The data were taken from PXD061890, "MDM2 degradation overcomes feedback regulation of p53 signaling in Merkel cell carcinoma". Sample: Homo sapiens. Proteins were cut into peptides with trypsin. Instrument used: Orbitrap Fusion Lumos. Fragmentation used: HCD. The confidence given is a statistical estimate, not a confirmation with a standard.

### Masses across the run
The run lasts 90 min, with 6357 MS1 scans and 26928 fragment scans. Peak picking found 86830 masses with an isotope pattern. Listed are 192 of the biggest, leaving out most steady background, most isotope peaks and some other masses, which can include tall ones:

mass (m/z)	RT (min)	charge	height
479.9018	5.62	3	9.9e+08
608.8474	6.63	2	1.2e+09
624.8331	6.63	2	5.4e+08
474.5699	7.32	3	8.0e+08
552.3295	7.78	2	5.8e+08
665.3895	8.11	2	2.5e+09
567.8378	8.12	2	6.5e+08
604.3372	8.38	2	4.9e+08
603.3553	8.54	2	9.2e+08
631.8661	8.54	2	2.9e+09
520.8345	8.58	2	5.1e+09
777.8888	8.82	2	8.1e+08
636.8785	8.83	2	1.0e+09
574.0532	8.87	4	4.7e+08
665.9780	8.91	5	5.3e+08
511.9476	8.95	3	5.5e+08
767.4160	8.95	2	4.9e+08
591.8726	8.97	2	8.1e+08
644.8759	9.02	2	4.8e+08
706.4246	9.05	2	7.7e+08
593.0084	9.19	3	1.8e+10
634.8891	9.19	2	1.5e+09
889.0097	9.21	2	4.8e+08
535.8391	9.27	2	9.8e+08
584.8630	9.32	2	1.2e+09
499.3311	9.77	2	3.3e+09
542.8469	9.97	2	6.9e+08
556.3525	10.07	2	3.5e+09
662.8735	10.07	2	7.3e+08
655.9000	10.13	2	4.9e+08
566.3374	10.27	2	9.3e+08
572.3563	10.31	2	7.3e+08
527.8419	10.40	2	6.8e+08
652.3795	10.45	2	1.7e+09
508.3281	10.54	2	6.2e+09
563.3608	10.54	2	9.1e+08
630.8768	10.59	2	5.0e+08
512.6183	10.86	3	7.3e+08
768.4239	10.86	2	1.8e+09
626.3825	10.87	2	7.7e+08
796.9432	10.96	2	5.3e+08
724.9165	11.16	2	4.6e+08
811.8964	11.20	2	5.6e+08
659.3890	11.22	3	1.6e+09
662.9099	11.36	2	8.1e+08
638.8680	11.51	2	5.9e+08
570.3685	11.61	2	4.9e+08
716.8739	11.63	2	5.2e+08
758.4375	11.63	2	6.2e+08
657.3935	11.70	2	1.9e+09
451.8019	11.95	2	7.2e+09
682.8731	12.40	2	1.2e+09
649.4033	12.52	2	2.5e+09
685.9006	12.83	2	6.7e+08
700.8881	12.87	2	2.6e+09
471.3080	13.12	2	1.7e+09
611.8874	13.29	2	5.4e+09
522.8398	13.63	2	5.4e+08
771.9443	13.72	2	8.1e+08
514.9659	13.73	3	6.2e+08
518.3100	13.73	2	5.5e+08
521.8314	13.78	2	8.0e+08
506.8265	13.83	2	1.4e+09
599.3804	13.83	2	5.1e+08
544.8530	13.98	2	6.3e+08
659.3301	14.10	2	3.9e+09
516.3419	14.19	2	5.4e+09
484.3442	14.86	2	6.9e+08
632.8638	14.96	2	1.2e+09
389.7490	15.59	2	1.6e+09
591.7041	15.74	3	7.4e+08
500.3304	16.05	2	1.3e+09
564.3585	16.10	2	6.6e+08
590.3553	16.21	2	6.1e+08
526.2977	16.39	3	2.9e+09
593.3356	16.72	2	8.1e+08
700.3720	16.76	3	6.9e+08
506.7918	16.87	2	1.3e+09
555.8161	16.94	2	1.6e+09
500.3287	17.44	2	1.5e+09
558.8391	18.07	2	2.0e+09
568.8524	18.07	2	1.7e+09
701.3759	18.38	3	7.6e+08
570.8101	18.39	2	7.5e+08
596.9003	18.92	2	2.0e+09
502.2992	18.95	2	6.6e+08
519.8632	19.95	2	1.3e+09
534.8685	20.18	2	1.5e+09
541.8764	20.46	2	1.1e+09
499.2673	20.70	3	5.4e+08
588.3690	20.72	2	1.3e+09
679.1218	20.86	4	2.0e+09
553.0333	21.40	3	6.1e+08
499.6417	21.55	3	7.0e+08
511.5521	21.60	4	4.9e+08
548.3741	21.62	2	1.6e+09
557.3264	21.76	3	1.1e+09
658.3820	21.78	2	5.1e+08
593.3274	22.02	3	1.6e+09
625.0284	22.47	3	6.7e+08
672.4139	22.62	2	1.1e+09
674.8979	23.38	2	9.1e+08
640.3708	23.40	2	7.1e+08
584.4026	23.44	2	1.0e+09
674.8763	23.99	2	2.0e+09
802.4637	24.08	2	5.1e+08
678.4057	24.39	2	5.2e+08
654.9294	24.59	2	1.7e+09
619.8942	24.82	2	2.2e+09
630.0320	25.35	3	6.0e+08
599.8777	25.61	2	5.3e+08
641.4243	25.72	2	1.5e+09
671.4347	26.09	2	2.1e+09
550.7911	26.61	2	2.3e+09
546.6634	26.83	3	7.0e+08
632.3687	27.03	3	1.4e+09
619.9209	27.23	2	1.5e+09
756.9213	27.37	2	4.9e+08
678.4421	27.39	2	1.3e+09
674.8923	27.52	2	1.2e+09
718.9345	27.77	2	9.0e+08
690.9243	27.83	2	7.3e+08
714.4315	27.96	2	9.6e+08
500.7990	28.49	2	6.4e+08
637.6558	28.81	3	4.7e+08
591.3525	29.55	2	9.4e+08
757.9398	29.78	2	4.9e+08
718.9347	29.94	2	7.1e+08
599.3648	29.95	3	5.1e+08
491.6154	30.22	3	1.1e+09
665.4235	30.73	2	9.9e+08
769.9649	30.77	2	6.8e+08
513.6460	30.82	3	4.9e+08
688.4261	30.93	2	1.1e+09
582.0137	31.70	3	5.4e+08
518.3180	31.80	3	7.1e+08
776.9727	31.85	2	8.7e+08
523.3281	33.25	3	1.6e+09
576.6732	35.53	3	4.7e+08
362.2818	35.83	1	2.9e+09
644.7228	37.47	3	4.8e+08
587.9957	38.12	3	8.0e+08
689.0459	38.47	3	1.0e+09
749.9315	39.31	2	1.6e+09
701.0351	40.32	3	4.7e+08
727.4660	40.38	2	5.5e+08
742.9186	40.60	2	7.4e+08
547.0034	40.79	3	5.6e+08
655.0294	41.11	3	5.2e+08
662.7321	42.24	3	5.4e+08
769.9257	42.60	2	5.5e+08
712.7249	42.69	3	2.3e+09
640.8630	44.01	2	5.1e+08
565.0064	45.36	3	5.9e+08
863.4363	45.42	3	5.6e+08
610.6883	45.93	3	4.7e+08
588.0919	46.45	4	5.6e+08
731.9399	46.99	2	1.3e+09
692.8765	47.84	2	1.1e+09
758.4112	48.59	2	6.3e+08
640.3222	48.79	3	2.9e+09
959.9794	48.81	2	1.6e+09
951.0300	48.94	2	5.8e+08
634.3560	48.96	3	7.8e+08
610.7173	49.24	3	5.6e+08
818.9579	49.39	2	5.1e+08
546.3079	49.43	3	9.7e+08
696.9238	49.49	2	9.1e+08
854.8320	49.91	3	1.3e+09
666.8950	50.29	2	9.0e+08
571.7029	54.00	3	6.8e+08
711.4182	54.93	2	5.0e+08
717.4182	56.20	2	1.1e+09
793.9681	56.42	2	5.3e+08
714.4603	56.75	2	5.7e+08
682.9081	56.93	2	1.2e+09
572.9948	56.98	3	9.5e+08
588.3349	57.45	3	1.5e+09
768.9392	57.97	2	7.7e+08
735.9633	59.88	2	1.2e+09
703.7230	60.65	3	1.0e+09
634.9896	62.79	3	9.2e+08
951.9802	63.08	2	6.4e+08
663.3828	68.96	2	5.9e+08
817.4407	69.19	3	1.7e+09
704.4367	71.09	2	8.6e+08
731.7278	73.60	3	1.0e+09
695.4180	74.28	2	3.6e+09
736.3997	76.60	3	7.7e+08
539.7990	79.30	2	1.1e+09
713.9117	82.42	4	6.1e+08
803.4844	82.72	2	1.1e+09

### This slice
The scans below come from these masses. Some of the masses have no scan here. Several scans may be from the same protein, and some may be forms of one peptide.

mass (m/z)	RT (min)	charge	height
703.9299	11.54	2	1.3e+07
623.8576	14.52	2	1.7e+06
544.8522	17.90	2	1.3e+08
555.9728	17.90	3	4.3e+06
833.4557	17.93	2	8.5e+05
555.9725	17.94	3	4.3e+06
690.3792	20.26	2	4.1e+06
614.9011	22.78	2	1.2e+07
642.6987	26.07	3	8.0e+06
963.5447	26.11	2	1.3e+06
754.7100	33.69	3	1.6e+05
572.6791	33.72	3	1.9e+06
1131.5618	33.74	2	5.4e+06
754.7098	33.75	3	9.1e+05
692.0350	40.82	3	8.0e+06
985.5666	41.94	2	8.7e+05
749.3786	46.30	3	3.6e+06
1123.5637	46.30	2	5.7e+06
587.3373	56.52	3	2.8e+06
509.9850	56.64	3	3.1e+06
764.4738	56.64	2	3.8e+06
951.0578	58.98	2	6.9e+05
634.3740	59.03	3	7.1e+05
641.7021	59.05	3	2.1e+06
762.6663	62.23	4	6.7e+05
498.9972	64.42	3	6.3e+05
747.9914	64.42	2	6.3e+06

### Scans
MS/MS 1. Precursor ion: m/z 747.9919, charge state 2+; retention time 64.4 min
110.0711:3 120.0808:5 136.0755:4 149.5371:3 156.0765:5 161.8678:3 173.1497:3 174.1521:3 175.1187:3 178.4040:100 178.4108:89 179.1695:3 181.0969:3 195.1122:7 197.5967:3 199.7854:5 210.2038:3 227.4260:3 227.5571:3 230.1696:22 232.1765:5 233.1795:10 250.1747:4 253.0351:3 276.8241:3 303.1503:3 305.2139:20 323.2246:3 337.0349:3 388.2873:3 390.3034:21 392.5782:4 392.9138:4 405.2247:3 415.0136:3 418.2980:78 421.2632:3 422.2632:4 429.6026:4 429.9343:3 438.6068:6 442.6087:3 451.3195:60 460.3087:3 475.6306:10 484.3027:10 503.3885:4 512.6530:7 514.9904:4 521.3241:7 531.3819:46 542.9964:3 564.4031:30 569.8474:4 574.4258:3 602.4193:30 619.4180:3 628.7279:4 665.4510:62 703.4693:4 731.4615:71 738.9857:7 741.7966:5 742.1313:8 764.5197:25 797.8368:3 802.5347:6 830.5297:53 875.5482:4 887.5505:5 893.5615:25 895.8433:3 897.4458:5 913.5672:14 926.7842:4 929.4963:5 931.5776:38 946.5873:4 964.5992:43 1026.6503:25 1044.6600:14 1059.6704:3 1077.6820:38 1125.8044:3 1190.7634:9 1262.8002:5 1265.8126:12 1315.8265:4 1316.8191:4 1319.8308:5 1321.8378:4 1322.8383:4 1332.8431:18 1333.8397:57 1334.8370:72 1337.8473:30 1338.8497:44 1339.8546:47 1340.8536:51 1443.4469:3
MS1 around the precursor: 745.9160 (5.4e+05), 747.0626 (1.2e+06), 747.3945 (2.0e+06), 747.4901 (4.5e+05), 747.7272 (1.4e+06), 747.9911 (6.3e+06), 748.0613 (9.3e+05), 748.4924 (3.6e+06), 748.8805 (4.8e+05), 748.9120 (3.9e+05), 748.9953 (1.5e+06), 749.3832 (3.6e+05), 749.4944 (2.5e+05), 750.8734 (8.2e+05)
Best hit: [+304.2071]-LLAEVTLK[+304.2071], probability 99%
Explained peaks: {"tag ion": 305.2139, "a1": 390.3034, "b1": 418.2980, "y1": 451.3195, "a2": 503.3885, "b2": 531.3819, "y2": 564.4031, "a3": 574.4258, "b3": 602.4193, "y3": 665.4510, "a4": 703.4693, "b4": 731.4615, "prec-18^2+": 738.9857, "y4": 764.5197, "a5": 802.5347, "b5": 830.5297, "y5-18": 875.5482, "y5": 893.5615, "b6-18": 913.5672, "b6": 931.5776, "y6-18": 946.5873, "y6": 964.5992, "b7-18": 1026.6503, "b7": 1044.6600, "y7-18": 1059.6704, "y7": 1077.6820}

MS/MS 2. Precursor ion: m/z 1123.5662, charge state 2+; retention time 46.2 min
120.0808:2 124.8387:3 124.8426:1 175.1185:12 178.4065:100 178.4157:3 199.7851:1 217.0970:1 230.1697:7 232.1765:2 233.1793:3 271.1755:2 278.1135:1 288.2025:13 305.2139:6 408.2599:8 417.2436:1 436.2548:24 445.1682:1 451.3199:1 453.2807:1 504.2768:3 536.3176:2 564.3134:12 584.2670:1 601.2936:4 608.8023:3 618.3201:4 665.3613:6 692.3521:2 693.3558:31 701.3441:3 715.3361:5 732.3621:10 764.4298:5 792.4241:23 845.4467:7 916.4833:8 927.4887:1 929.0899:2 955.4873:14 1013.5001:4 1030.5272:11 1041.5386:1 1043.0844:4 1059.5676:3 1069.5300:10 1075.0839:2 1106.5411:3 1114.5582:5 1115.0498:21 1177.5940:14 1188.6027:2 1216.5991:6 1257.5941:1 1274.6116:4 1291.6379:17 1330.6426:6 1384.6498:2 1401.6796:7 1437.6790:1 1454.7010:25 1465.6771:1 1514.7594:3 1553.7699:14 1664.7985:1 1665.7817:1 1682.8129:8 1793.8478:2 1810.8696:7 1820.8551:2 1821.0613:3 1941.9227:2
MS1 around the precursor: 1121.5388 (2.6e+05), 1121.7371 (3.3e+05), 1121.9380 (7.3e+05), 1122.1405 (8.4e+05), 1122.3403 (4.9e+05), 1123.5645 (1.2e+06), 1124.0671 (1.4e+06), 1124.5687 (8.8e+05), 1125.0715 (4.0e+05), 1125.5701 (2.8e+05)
Best hit: [+304.2071]-MQEVYNFNAINNSEIR, probability 99%
Explained peaks: {"immonium F": 120.0808, "y1": 175.1185, "y2-17": 271.1755, "internal-YN": 278.1135, "y2": 288.2025, "tag ion": 305.2139, "a1": 408.2599, "y3": 417.2436, "b1": 436.2548, "internal-NNSE": 445.1682, "y4": 504.2768, "a2": 536.3176, "b2": 564.3134, "y5-17": 601.2936, "y5": 618.3201, "a3": 665.3613, "b3": 693.3558, "y6-17": 715.3361, "y6": 732.3621, "a4": 764.4298, "b4": 792.4241, "y7": 845.4467, "y8": 916.4833, "a5": 927.4887, "b5": 955.4873, "y9-17": 1013.5001, "y9": 1030.5272, "a6": 1041.5386, "b6": 1069.5300, "prec-18^2+": 1114.5582, "prec-17^2+": 1115.0498, "y10": 1177.5940, "a7": 1188.6027, "b7": 1216.5991, "y11-17": 1274.6116, "y11": 1291.6379, "b8": 1330.6426, "b9-17": 1384.6498, "b9": 1401.6796, "y12-17": 1437.6790, "y12": 1454.7010, "b10": 1514.7594, "y13": 1553.7699, "y14-18": 1664.7985, "y14-17": 1665.7817, "y14": 1682.8129, "y15-17": 1793.8478, "y15": 1810.8696}

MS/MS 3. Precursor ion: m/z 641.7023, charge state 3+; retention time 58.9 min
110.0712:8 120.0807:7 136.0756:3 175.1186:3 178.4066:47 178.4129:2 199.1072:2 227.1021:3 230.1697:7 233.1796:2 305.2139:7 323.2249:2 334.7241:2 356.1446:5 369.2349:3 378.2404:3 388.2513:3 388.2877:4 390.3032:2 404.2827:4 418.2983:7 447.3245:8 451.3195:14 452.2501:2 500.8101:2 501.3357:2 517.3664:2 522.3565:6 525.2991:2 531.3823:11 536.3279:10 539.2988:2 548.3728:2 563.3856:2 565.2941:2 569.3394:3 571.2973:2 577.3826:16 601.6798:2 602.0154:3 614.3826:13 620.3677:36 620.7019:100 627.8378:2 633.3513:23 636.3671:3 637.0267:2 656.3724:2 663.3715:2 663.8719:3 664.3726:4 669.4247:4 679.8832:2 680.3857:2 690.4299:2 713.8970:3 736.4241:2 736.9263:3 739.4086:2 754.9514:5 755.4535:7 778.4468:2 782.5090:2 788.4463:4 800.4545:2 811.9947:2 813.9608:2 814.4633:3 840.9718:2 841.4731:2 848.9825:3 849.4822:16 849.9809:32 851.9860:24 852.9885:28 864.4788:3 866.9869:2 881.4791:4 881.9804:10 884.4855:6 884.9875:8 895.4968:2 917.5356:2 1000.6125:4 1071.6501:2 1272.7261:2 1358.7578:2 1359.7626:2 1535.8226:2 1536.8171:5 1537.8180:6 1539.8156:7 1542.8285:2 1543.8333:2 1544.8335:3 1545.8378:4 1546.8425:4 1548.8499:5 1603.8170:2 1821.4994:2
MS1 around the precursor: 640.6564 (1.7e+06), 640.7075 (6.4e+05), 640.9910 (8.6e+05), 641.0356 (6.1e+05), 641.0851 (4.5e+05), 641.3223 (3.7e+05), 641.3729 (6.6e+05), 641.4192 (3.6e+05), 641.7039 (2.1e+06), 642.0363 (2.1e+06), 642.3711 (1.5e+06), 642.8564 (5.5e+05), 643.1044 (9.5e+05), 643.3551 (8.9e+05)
Best hit: unassigned

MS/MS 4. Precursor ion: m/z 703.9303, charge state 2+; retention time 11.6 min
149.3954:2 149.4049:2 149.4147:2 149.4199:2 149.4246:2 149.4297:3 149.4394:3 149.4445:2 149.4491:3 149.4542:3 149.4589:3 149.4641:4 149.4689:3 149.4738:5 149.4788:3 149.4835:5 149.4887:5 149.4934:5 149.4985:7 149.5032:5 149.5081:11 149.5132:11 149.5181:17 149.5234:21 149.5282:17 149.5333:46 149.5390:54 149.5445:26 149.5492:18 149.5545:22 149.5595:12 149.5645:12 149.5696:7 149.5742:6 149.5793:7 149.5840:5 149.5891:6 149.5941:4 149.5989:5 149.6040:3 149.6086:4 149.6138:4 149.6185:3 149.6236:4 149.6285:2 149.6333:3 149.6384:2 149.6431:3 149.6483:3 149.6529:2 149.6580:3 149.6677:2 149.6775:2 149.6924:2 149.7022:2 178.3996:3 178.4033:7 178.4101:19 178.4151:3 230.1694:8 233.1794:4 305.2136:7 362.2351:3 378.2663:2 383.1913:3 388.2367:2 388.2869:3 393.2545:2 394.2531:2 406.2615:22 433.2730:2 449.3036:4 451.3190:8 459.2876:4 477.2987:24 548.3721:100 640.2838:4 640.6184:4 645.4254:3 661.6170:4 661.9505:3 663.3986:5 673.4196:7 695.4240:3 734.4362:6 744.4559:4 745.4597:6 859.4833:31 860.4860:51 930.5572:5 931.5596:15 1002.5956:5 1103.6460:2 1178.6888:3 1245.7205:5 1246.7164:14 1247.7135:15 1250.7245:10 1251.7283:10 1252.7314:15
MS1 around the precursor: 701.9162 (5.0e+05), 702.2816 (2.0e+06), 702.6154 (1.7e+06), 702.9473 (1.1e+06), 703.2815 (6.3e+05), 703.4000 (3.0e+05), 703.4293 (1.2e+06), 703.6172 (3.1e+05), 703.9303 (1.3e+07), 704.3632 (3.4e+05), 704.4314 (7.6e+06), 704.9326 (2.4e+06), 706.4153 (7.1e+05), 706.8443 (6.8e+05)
Best hit: [+304.2071]-TAPVADPK[+304.2071], probability 99%
Explained peaks: {"tag ion": 305.2136, "a1": 378.2663, "internal-PVAD": 383.1913, "b1": 406.2615, "a2": 449.3036, "y1": 451.3190, "b2-18": 459.2876, "b2": 477.2987, "y2": 548.3721, "a4": 645.4254, "y3": 663.3986, "b4": 673.4196, "y4": 734.4362, "b5": 744.4559, "b6": 859.4833, "y6": 930.5572}

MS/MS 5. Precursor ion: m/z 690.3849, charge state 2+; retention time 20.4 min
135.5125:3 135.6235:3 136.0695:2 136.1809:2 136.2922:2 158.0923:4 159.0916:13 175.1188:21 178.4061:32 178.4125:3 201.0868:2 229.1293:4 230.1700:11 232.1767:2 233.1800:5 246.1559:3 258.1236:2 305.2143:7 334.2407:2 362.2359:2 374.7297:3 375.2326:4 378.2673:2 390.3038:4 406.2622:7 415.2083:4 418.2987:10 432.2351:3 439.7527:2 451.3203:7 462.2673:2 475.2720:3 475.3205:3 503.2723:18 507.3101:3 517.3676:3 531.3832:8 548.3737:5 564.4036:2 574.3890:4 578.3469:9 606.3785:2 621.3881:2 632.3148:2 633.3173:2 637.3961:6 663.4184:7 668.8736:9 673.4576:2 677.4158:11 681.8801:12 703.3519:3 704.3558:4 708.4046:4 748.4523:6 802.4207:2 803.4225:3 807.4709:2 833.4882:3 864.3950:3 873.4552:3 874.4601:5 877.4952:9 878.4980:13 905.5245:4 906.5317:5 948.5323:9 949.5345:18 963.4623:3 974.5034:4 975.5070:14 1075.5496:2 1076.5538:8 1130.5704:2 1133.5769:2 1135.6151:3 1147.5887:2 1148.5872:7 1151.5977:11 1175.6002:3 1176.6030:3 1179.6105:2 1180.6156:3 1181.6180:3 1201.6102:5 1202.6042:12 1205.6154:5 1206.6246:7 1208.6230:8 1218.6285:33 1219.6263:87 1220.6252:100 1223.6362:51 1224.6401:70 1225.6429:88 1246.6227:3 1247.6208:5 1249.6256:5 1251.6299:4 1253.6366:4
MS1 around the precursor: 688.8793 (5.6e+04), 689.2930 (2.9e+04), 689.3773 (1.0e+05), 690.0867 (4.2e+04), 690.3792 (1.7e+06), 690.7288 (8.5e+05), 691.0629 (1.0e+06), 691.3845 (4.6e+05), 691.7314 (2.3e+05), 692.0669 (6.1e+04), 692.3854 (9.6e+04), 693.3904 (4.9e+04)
Best hit: [+304.2071]-TTAVAEAWAR, probability 99%
Explained peaks: {"y1-17": 158.0923, "immonium W": 159.0916, "y1": 175.1188, "y2-17": 229.1293, "y2": 246.1559, "tag ion": 305.2143, "a1": 378.2673, "b1": 406.2622, "y3-17": 415.2083, "y3": 432.2351, "y4": 503.2723, "b2": 507.3101, "b3": 578.3469, "y5": 632.3148, "b4": 677.4158, "y6": 703.3519, "b5": 748.4523, "y7": 802.4207, "y8": 873.4552, "b6": 877.4952, "b7": 948.5323, "y9": 974.5034}

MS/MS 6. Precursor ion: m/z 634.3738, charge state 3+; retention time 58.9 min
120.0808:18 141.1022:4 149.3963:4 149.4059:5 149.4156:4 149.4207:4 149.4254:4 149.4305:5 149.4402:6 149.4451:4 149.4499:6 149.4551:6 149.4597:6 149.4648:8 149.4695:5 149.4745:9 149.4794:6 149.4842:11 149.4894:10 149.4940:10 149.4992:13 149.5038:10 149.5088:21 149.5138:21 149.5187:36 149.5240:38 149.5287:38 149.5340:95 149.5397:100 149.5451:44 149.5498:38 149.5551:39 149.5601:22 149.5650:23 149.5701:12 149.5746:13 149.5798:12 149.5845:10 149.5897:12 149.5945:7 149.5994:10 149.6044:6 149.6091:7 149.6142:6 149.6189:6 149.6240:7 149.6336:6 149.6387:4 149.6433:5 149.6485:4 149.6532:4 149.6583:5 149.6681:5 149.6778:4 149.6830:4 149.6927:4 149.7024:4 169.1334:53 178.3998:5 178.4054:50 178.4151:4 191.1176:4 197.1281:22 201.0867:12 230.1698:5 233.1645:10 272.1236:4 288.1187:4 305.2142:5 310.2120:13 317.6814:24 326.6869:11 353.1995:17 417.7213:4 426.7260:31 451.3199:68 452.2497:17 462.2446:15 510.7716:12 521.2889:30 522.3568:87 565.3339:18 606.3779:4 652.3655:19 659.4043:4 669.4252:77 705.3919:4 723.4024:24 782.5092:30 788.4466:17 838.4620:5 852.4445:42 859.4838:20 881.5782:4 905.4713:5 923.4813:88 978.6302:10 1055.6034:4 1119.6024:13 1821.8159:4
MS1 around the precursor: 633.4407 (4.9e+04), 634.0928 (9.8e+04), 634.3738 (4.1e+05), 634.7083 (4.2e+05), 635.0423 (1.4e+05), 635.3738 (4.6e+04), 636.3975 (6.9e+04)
Best hit: [+304.2071]-M[+15.9949]ISAEAPVLFAK[+304.2071], probability 99%
Explained peaks: {"immonium F": 120.0808, "internal-AEA": 272.1236, "internal-SAE": 288.1187, "tag ion": 305.2142, "internal-PVL": 310.2120, "y1": 451.3199, "b1": 452.2497, "y2": 522.3568, "b2": 565.3339, "b3": 652.3655, "b4-64": 659.4043, "y3": 669.4252, "b4-18": 705.3919, "b4": 723.4024, "y4": 782.5092, "b5-64": 788.4466, "b5": 852.4445, "b6-64": 859.4838, "y5": 881.5782, "b6-18": 905.4713, "b6": 923.4813, "y6": 978.6302, "b8-64": 1055.6034, "b8": 1119.6024}

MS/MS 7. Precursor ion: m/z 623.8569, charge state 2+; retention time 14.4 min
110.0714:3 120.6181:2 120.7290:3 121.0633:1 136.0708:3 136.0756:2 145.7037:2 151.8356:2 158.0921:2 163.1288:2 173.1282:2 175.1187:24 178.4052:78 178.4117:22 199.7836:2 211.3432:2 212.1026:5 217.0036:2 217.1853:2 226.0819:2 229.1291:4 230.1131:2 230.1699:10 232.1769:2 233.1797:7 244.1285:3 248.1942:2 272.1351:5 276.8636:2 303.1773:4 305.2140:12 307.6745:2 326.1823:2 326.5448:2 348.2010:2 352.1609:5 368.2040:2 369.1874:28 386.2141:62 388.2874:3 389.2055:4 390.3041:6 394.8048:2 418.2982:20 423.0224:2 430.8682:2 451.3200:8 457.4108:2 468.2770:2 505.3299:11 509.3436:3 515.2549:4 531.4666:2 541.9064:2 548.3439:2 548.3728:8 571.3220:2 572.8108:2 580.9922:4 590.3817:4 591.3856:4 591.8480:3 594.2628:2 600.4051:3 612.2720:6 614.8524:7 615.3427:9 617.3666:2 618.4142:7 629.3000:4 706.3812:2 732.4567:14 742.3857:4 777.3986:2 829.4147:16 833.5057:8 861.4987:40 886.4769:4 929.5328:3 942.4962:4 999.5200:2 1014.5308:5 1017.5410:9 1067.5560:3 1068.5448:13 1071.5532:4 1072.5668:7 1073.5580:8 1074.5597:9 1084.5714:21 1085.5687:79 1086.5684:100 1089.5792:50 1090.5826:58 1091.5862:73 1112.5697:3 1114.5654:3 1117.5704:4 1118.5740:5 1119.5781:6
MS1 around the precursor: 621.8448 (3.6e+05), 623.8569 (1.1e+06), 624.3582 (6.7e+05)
Best hit: [+304.2071]-LSLNEPNR, probability 99%
Explained peaks: {"y1-17": 158.0921, "y1": 175.1187, "y2-17": 272.1351, "tag ion": 305.2140, "y3-18": 368.2040, "y3-17": 369.1874, "y3": 386.2141, "a1": 390.3041, "b1": 418.2982, "b2": 505.3299, "y4": 515.2549, "b3-18": 600.4051, "y5-17": 612.2720, "prec-18^2+": 614.8524, "prec-17^2+": 615.3427, "b3": 618.4142, "y5": 629.3000, "b4": 732.4567, "y6": 742.3857, "y7": 829.4147, "a5": 833.5057, "b5": 861.4987}

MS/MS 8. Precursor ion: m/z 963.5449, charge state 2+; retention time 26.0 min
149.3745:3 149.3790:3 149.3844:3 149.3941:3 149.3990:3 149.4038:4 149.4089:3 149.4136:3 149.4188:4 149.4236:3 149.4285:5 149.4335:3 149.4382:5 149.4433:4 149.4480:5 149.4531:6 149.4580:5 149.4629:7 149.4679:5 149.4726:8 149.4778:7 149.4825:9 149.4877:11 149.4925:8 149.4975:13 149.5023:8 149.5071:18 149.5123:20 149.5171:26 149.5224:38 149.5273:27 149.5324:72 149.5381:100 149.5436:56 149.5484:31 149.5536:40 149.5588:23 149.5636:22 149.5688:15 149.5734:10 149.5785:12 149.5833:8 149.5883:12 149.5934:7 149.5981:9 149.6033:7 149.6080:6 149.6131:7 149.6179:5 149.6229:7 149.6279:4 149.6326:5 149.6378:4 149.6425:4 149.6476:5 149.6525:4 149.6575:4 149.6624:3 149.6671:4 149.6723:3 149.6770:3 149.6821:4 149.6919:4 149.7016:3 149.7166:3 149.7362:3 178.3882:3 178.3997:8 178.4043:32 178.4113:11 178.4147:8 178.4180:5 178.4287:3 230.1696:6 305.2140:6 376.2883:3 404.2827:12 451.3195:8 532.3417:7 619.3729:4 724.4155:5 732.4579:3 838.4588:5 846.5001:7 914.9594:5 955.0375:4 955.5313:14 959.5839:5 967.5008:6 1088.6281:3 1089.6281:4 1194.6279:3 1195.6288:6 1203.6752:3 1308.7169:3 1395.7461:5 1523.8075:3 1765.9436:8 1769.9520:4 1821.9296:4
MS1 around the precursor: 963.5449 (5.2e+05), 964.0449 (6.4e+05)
Best hit: [+304.2071]-VQSLNIENGSEK[+304.2071], probability 90%
Explained peaks: {"tag ion": 305.2140, "a1": 376.2883, "b1": 404.2827, "y1": 451.3195, "b2": 532.3417, "b3": 619.3729, "y4": 724.4155, "b4": 732.4579, "y5": 838.4588, "b5": 846.5001, "prec-17^2+": 955.0375, "b6": 959.5839, "y6": 967.5008, "b7": 1088.6281, "b7 M+1": 1089.6281, "y8": 1194.6279}

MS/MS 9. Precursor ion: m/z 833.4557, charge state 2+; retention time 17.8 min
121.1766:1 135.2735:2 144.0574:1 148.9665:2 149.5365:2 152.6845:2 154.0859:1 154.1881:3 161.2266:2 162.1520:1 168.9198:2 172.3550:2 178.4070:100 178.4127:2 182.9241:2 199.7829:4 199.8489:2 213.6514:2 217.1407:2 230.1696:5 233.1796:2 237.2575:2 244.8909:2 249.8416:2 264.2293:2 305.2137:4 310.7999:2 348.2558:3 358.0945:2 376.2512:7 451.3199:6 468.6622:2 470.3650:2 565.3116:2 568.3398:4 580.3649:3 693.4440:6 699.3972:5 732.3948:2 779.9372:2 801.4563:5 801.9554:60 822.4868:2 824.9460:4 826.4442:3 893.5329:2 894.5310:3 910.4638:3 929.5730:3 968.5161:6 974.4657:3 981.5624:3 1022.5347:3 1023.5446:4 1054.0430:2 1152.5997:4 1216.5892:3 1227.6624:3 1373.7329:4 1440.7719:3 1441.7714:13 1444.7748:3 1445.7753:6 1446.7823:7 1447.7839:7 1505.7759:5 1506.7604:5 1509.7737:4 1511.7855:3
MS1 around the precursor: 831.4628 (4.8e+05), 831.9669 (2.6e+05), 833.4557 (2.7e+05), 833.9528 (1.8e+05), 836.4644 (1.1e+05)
Best hit: [+304.2071]-AM[+15.9949]YSAELEK[+304.2071], probability 90%
Explained peaks: {"tag ion": 305.2137, "a1": 348.2558, "b1": 376.2512, "y1": 451.3199, "y2": 580.3649, "y3": 693.4440, "prec-64^2+": 801.4563, "y4": 822.4868, "prec-17^2+": 824.9460, "y5": 893.5329, "y5 M+1": 894.5310}

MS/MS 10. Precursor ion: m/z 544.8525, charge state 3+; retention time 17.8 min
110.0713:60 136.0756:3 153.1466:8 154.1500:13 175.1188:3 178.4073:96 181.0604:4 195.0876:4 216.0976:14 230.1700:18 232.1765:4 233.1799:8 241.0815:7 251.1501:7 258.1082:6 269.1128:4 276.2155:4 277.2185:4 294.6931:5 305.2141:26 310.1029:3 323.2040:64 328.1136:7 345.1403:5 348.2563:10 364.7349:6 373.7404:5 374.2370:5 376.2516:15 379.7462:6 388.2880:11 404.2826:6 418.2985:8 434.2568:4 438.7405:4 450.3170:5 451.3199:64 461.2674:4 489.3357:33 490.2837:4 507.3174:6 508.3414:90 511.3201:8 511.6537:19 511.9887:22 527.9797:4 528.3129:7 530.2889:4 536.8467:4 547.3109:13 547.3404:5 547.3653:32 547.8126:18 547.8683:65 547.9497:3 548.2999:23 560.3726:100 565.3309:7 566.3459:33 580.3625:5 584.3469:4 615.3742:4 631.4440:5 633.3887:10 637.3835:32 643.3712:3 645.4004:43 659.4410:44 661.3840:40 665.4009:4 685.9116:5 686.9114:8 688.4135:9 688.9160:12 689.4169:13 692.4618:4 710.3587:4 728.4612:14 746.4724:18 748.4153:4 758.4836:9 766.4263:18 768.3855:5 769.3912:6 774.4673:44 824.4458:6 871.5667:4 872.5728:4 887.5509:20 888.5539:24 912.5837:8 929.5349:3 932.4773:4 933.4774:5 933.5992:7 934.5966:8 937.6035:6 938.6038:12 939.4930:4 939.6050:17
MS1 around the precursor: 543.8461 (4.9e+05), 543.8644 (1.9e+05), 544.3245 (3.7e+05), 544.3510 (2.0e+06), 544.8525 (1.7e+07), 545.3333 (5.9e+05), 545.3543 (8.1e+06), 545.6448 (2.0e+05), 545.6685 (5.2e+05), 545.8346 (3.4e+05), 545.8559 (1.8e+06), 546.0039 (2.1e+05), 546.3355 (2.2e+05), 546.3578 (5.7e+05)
Best hit: no reliable match

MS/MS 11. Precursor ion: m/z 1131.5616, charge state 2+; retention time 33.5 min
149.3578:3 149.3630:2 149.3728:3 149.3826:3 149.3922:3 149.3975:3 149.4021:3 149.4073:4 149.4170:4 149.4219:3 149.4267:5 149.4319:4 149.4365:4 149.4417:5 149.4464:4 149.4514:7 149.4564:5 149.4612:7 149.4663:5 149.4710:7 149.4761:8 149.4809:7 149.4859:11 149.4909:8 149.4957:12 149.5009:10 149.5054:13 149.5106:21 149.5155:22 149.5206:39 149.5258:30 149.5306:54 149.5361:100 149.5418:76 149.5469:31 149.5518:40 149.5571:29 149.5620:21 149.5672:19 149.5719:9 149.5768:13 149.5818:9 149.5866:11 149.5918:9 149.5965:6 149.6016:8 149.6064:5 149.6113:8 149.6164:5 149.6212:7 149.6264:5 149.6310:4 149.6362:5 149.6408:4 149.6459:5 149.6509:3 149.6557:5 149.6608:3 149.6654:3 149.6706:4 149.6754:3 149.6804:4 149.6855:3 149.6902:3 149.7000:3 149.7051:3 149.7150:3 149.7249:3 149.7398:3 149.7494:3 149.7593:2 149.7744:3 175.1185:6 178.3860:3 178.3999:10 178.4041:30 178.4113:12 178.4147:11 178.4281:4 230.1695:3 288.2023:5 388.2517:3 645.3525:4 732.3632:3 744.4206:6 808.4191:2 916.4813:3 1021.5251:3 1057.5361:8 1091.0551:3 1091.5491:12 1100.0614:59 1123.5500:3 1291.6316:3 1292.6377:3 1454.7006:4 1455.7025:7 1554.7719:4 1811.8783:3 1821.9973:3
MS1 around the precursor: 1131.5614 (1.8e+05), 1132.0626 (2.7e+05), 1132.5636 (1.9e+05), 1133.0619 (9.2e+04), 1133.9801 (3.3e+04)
Compared with scan 2, the neutral mass is about 15.99 Da heavier. The peaks in common include scan 2's y1, y2, y6, y8, y11 and y12. Moved by the same mass: scan 2's b4 to 808.4191.
Best hit: [+304.2071]-M[+15.9949]QEVYNFNAINNSEIR, probability 90%
Explained peaks: {"y1": 175.1185, "y2": 288.2023, "b3-64": 645.3525, "y6": 732.3632, "b4-64": 744.4206, "b4": 808.4191, "y8": 916.4813, "b6-64": 1021.5251, "y11": 1291.6316, "y11 M+1": 1292.6377, "y12": 1454.7006}

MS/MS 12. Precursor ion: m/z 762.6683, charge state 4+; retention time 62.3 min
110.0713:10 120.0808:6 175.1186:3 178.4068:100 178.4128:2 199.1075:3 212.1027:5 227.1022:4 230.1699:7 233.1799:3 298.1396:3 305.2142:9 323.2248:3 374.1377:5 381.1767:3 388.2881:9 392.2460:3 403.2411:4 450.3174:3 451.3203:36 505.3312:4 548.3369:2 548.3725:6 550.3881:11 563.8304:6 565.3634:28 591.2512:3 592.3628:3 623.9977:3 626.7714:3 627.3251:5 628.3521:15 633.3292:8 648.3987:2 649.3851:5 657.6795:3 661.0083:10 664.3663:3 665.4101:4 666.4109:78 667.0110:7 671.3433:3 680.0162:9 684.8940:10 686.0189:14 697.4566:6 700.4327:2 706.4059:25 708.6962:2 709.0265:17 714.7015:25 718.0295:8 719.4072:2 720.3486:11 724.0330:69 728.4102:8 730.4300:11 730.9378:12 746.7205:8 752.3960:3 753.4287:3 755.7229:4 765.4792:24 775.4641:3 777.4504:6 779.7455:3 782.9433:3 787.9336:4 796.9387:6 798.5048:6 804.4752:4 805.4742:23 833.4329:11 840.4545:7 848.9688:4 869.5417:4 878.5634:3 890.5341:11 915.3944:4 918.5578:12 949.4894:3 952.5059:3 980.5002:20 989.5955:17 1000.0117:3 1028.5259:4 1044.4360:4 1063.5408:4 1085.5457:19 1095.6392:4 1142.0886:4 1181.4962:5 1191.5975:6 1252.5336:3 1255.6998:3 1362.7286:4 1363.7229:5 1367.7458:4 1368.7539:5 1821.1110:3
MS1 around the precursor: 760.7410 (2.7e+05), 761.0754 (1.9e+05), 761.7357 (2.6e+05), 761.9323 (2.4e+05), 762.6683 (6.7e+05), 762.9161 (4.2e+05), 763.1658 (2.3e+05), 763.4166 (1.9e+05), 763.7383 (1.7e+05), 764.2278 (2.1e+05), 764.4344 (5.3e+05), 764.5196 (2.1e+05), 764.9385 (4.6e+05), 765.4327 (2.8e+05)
Best hit: [+304.2071]-SLSNVIAHEISHSW[+31.9898]TGNLVTNK[+304.2071], probability 90%
Explained peaks: {"immonium H": 110.0713, "tag ion": 305.2142, "b1": 392.2460, "y1": 451.3203, "b2": 505.3312, "y2-17": 548.3369, "b8^2+": 563.8304, "y2": 565.3634, "b3": 592.3628, "b9^2+": 628.3521, "b14^3+": 633.3292, "y3-18": 648.3987, "y3-17": 649.3851, "y3": 666.4109, "b15^3+": 667.0110, "b10^2+": 684.8940, "b16^3+": 686.0189, "b4": 706.4059, "b11-18^2+": 719.4072, "b17^3+": 724.0330, "b11^2+": 728.4102, "y4": 765.4792, "b12-18^2+": 787.9336, "b12^2+": 796.9387, "b5": 805.4742, "b13^2+": 840.4545, "y5": 878.5634, "b6": 918.5578, "b14^2+": 949.4894, "b7": 989.5955, "b15^2+": 1000.0117, "b16^2+": 1028.5259, "b17^2+": 1085.5457, "b18^2+": 1142.0886, "b9": 1255.6998}

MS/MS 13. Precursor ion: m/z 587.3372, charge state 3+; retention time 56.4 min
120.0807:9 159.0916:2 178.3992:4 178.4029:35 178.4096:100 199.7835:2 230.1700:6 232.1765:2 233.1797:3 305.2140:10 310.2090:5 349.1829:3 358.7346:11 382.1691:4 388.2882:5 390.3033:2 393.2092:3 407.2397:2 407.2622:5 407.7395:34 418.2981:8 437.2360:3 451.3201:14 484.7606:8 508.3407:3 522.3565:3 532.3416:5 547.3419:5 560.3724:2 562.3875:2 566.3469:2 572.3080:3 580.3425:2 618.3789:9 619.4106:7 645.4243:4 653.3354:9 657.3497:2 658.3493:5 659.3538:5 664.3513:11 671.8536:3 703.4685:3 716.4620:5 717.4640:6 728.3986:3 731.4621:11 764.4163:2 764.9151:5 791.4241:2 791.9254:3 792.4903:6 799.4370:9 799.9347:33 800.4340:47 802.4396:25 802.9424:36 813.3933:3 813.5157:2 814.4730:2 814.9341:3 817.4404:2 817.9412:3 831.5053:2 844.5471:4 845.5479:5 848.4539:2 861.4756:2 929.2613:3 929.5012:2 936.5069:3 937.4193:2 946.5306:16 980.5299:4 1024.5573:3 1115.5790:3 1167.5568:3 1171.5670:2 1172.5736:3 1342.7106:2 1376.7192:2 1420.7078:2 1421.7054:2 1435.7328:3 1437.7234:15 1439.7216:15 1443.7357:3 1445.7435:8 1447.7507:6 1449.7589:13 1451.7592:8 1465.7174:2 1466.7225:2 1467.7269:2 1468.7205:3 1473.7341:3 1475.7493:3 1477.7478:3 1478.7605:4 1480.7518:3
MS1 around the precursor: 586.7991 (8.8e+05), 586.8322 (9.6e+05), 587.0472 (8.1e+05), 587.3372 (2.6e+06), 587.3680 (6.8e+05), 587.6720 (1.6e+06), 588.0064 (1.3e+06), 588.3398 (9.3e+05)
Best hit: [+304.2071]-LNIWDVGGQK[+304.2071] and a sodium ion in place of a proton (+21.982 Da), position not fixed by the fragments, probability 40%; alternatively another sequence or form, probability 60%
Explained peaks: {"immonium W": 159.0916, "tag ion": 305.2140, "a1": 390.3033, "b1": 418.2981, "y1": 451.3201, "b2": 532.3416, "b3": 645.4243, "y9^2+": 671.8536, "y5": 792.4903, "b4-17": 814.4730, "b4": 831.5053, "y6": 929.5012, "y7": 1115.5790, "y9": 1342.7106}

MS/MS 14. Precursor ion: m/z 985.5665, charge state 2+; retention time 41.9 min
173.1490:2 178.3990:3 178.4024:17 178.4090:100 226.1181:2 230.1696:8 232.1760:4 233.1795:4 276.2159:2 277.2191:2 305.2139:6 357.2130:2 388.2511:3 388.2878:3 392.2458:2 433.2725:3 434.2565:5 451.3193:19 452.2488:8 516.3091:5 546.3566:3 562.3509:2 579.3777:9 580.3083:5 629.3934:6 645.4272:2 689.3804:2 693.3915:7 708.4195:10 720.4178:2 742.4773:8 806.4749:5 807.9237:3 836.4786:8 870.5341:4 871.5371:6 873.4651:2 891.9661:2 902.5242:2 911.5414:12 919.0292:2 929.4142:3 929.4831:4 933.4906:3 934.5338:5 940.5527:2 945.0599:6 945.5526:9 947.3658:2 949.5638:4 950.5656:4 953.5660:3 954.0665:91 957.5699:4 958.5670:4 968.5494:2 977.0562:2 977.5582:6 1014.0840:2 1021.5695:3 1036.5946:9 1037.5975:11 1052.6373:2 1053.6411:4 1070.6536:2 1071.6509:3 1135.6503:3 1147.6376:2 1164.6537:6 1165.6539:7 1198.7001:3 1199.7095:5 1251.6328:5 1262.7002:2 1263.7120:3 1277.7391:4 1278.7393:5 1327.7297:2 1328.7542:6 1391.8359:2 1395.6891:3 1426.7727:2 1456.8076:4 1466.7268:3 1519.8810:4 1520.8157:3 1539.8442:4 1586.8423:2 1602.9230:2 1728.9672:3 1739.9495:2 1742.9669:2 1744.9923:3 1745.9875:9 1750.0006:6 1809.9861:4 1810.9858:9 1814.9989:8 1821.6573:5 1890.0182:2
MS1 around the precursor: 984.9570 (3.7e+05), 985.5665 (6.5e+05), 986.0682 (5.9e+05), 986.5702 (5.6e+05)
Best hit: [+304.2071]-M[+15.9949]QLLQSLQEQK[+304.2071], probability 99%
Explained peaks: {"tag ion": 305.2139, "y1": 451.3193, "b1": 452.2488, "b2-64": 516.3091, "y2-17": 562.3509, "y2": 579.3777, "b2": 580.3083, "b3-64": 629.3934, "b3": 693.3915, "y3": 708.4195, "b4-64": 742.4773, "b4": 806.4749, "y4": 836.4786, "b5-64": 870.5341, "b5": 934.5338, "y5": 949.5638, "y5 M+1": 950.5656, "prec-64^2+": 953.5660, "b6-64": 957.5699, "b6-64 M+1": 958.5670, "prec-17^2+": 977.0562, "b6": 1021.5695, "y6": 1036.5946, "b7-64": 1070.6536, "y7": 1164.6537, "y7 M+1": 1165.6539, "b8": 1262.7002, "y8": 1277.7391, "y8 M+1": 1278.7393}

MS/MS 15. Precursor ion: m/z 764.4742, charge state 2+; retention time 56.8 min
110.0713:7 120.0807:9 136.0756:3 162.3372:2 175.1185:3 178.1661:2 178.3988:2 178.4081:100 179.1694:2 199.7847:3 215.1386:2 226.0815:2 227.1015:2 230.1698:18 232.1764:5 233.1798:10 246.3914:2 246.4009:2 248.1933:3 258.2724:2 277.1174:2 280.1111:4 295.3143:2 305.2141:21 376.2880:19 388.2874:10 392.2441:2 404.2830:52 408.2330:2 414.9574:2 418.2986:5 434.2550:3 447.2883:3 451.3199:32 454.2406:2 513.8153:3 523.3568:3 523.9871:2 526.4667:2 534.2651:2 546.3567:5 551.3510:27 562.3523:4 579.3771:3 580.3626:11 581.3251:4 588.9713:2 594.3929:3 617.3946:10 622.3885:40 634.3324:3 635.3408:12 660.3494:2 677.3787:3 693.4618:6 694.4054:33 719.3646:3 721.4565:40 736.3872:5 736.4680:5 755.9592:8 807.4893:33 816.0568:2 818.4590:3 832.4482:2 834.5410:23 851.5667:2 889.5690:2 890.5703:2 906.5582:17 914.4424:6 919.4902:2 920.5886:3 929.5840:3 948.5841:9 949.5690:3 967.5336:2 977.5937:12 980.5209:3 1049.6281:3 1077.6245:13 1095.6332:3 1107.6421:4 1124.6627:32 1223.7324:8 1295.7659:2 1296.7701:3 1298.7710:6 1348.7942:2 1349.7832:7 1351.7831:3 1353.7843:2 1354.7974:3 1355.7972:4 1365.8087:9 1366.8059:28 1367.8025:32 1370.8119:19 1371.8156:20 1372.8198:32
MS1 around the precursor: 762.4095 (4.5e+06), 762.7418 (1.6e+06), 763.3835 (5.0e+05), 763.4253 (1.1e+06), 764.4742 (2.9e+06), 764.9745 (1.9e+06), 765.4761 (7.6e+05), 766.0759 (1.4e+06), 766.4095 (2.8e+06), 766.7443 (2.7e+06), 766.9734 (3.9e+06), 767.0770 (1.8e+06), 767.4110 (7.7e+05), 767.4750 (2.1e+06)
Best hit: [+304.2071]-VFAVLNEK[+304.2071], probability 99%
Explained peaks: {"immonium F": 120.0807, "tag ion": 305.2141, "a1": 376.2880, "b1": 404.2830, "y1": 451.3199, "a2": 523.3568, "b2": 551.3510, "y2-18": 562.3523, "y2": 580.3626, "a3": 594.3929, "b3": 622.3885, "y3-17": 677.3787, "a4": 693.4618, "y3": 694.4054, "b4": 721.4565, "prec-17^2+": 755.9592, "y4": 807.4893, "b5": 834.5410, "y5": 906.5582, "a6": 920.5886, "b6": 948.5841, "y6": 977.5937, "a7": 1049.6281, "b7": 1077.6245, "y7-17": 1107.6421, "y7": 1124.6627}

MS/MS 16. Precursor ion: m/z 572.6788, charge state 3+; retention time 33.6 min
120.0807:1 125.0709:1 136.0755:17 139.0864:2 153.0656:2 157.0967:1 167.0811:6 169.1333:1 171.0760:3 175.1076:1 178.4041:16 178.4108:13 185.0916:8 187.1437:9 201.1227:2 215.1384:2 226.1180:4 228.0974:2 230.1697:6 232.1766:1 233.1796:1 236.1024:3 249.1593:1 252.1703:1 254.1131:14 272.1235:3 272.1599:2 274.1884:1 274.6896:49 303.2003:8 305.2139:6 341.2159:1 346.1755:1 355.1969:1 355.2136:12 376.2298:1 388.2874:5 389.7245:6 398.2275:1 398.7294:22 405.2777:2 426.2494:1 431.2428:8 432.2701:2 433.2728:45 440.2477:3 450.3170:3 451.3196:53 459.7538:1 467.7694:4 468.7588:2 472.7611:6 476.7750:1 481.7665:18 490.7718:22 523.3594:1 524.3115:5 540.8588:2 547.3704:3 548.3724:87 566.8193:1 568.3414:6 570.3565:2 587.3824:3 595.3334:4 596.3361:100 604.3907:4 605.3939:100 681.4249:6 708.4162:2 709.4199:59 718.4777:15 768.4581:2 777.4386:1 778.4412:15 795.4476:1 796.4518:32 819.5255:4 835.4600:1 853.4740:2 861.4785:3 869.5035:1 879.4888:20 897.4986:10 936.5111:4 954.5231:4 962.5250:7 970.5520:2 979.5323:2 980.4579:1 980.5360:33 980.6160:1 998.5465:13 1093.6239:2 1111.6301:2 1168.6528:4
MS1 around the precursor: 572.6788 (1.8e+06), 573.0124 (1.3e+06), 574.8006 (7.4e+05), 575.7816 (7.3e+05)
Best hit: [+304.2071]-QYLSTTLGPK[+304.2071], probability 99%
Explained peaks: {"immonium Y": 136.0755, "internal-TL-28": 187.1437, "internal-LS": 201.1227, "internal-TL": 215.1384, "internal-TLG": 272.1599, "y2^2+": 274.6896, "y3^2+": 303.2003, "tag ion": 305.2139, "a1": 405.2777, "b1": 433.2728, "y1": 451.3196, "y2": 548.3724, "a2": 568.3414, "y3-18": 587.3824, "b2": 596.3361, "y3": 605.3939, "a3": 681.4249, "b3": 709.4199, "y4": 718.4777, "a4": 768.4581, "b4-18": 778.4412, "b4": 796.4518, "y5": 819.5255, "a5": 869.5035, "b5-18": 879.4888, "b5": 897.4986, "a6": 970.5520, "b6-18": 980.5360, "b6": 998.5465, "b7-18": 1093.6239, "b7": 1111.6301, "b8": 1168.6528}

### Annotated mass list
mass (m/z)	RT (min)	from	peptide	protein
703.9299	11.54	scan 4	[+304.2071]-TAPVADPK[+304.2071]	TRIP11
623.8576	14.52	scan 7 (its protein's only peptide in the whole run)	[+304.2071]-LSLNEPNR	ARHGAP11A (rests on one peptide)
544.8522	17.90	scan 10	unknown	-
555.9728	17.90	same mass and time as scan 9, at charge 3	[+304.2071]-AM[+15.9949]YSAELEK[+304.2071]	TRIP11
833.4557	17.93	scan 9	[+304.2071]-AM[+15.9949]YSAELEK[+304.2071]	TRIP11
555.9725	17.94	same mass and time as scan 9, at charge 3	[+304.2071]-AM[+15.9949]YSAELEK[+304.2071]	TRIP11
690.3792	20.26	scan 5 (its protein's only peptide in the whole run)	[+304.2071]-TTAVAEAWAR	TUBA1C (rests on one peptide)
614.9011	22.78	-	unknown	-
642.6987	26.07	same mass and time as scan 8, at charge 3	[+304.2071]-VQSLNIENGSEK[+304.2071]	TRIP11
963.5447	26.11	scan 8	[+304.2071]-VQSLNIENGSEK[+304.2071]	TRIP11
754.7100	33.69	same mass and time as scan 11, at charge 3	[+304.2071]-M[+15.9949]QEVYNFNAINNSEIR	LTA4H
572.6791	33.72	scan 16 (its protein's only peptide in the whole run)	[+304.2071]-QYLSTTLGPK[+304.2071]	TFE3 (rests on one peptide)
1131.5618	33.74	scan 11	[+304.2071]-M[+15.9949]QEVYNFNAINNSEIR	LTA4H
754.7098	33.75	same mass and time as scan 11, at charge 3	[+304.2071]-M[+15.9949]QEVYNFNAINNSEIR	LTA4H
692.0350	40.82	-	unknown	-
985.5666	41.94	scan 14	[+304.2071]-M[+15.9949]QLLQSLQEQK[+304.2071]	TRIP11
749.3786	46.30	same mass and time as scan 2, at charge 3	[+304.2071]-MQEVYNFNAINNSEIR	LTA4H
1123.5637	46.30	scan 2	[+304.2071]-MQEVYNFNAINNSEIR	LTA4H
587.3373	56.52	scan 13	[+304.2071]-LNIWDVGGQK[+304.2071] with a sodium ion in place of a proton (+21.982 Da) (unlocalised) (only a guess)	ARL2, if the peptide is right
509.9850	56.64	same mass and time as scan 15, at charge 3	[+304.2071]-VFAVLNEK[+304.2071]	TRIP11
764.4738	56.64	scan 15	[+304.2071]-VFAVLNEK[+304.2071]	TRIP11
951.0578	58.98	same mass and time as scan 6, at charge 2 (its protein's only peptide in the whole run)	[+304.2071]-M[+15.9949]ISAEAPVLFAK[+304.2071]	NFYC (rests on one peptide)
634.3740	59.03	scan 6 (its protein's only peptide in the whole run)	[+304.2071]-M[+15.9949]ISAEAPVLFAK[+304.2071]	NFYC (rests on one peptide)
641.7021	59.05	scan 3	unknown	-
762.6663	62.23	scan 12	[+304.2071]-SLSNVIAHEISHSW[+31.9898]TGNLVTNK[+304.2071]	LTA4H
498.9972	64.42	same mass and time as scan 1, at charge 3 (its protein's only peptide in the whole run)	[+304.2071]-LLAEVTLK[+304.2071]	FARSA (rests on one peptide)
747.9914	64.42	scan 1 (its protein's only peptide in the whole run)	[+304.2071]-LLAEVTLK[+304.2071]	FARSA (rests on one peptide)

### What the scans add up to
- Scans 2, 11 and 12: 2 peptides of Leukotriene A-4 hydrolase (LTA4H, P09960). These scans cover residues 289-310 and 521-536 of its 611 residues.
- Scans 4, 8, 9, 14 and 15: 5 peptides of Thyroid receptor-interacting protein 11 (TRIP11, Q15643). These scans cover residues 879-886, 927-937, 999-1010, 1101-1108 and 1689-1697 of its 1979 residues.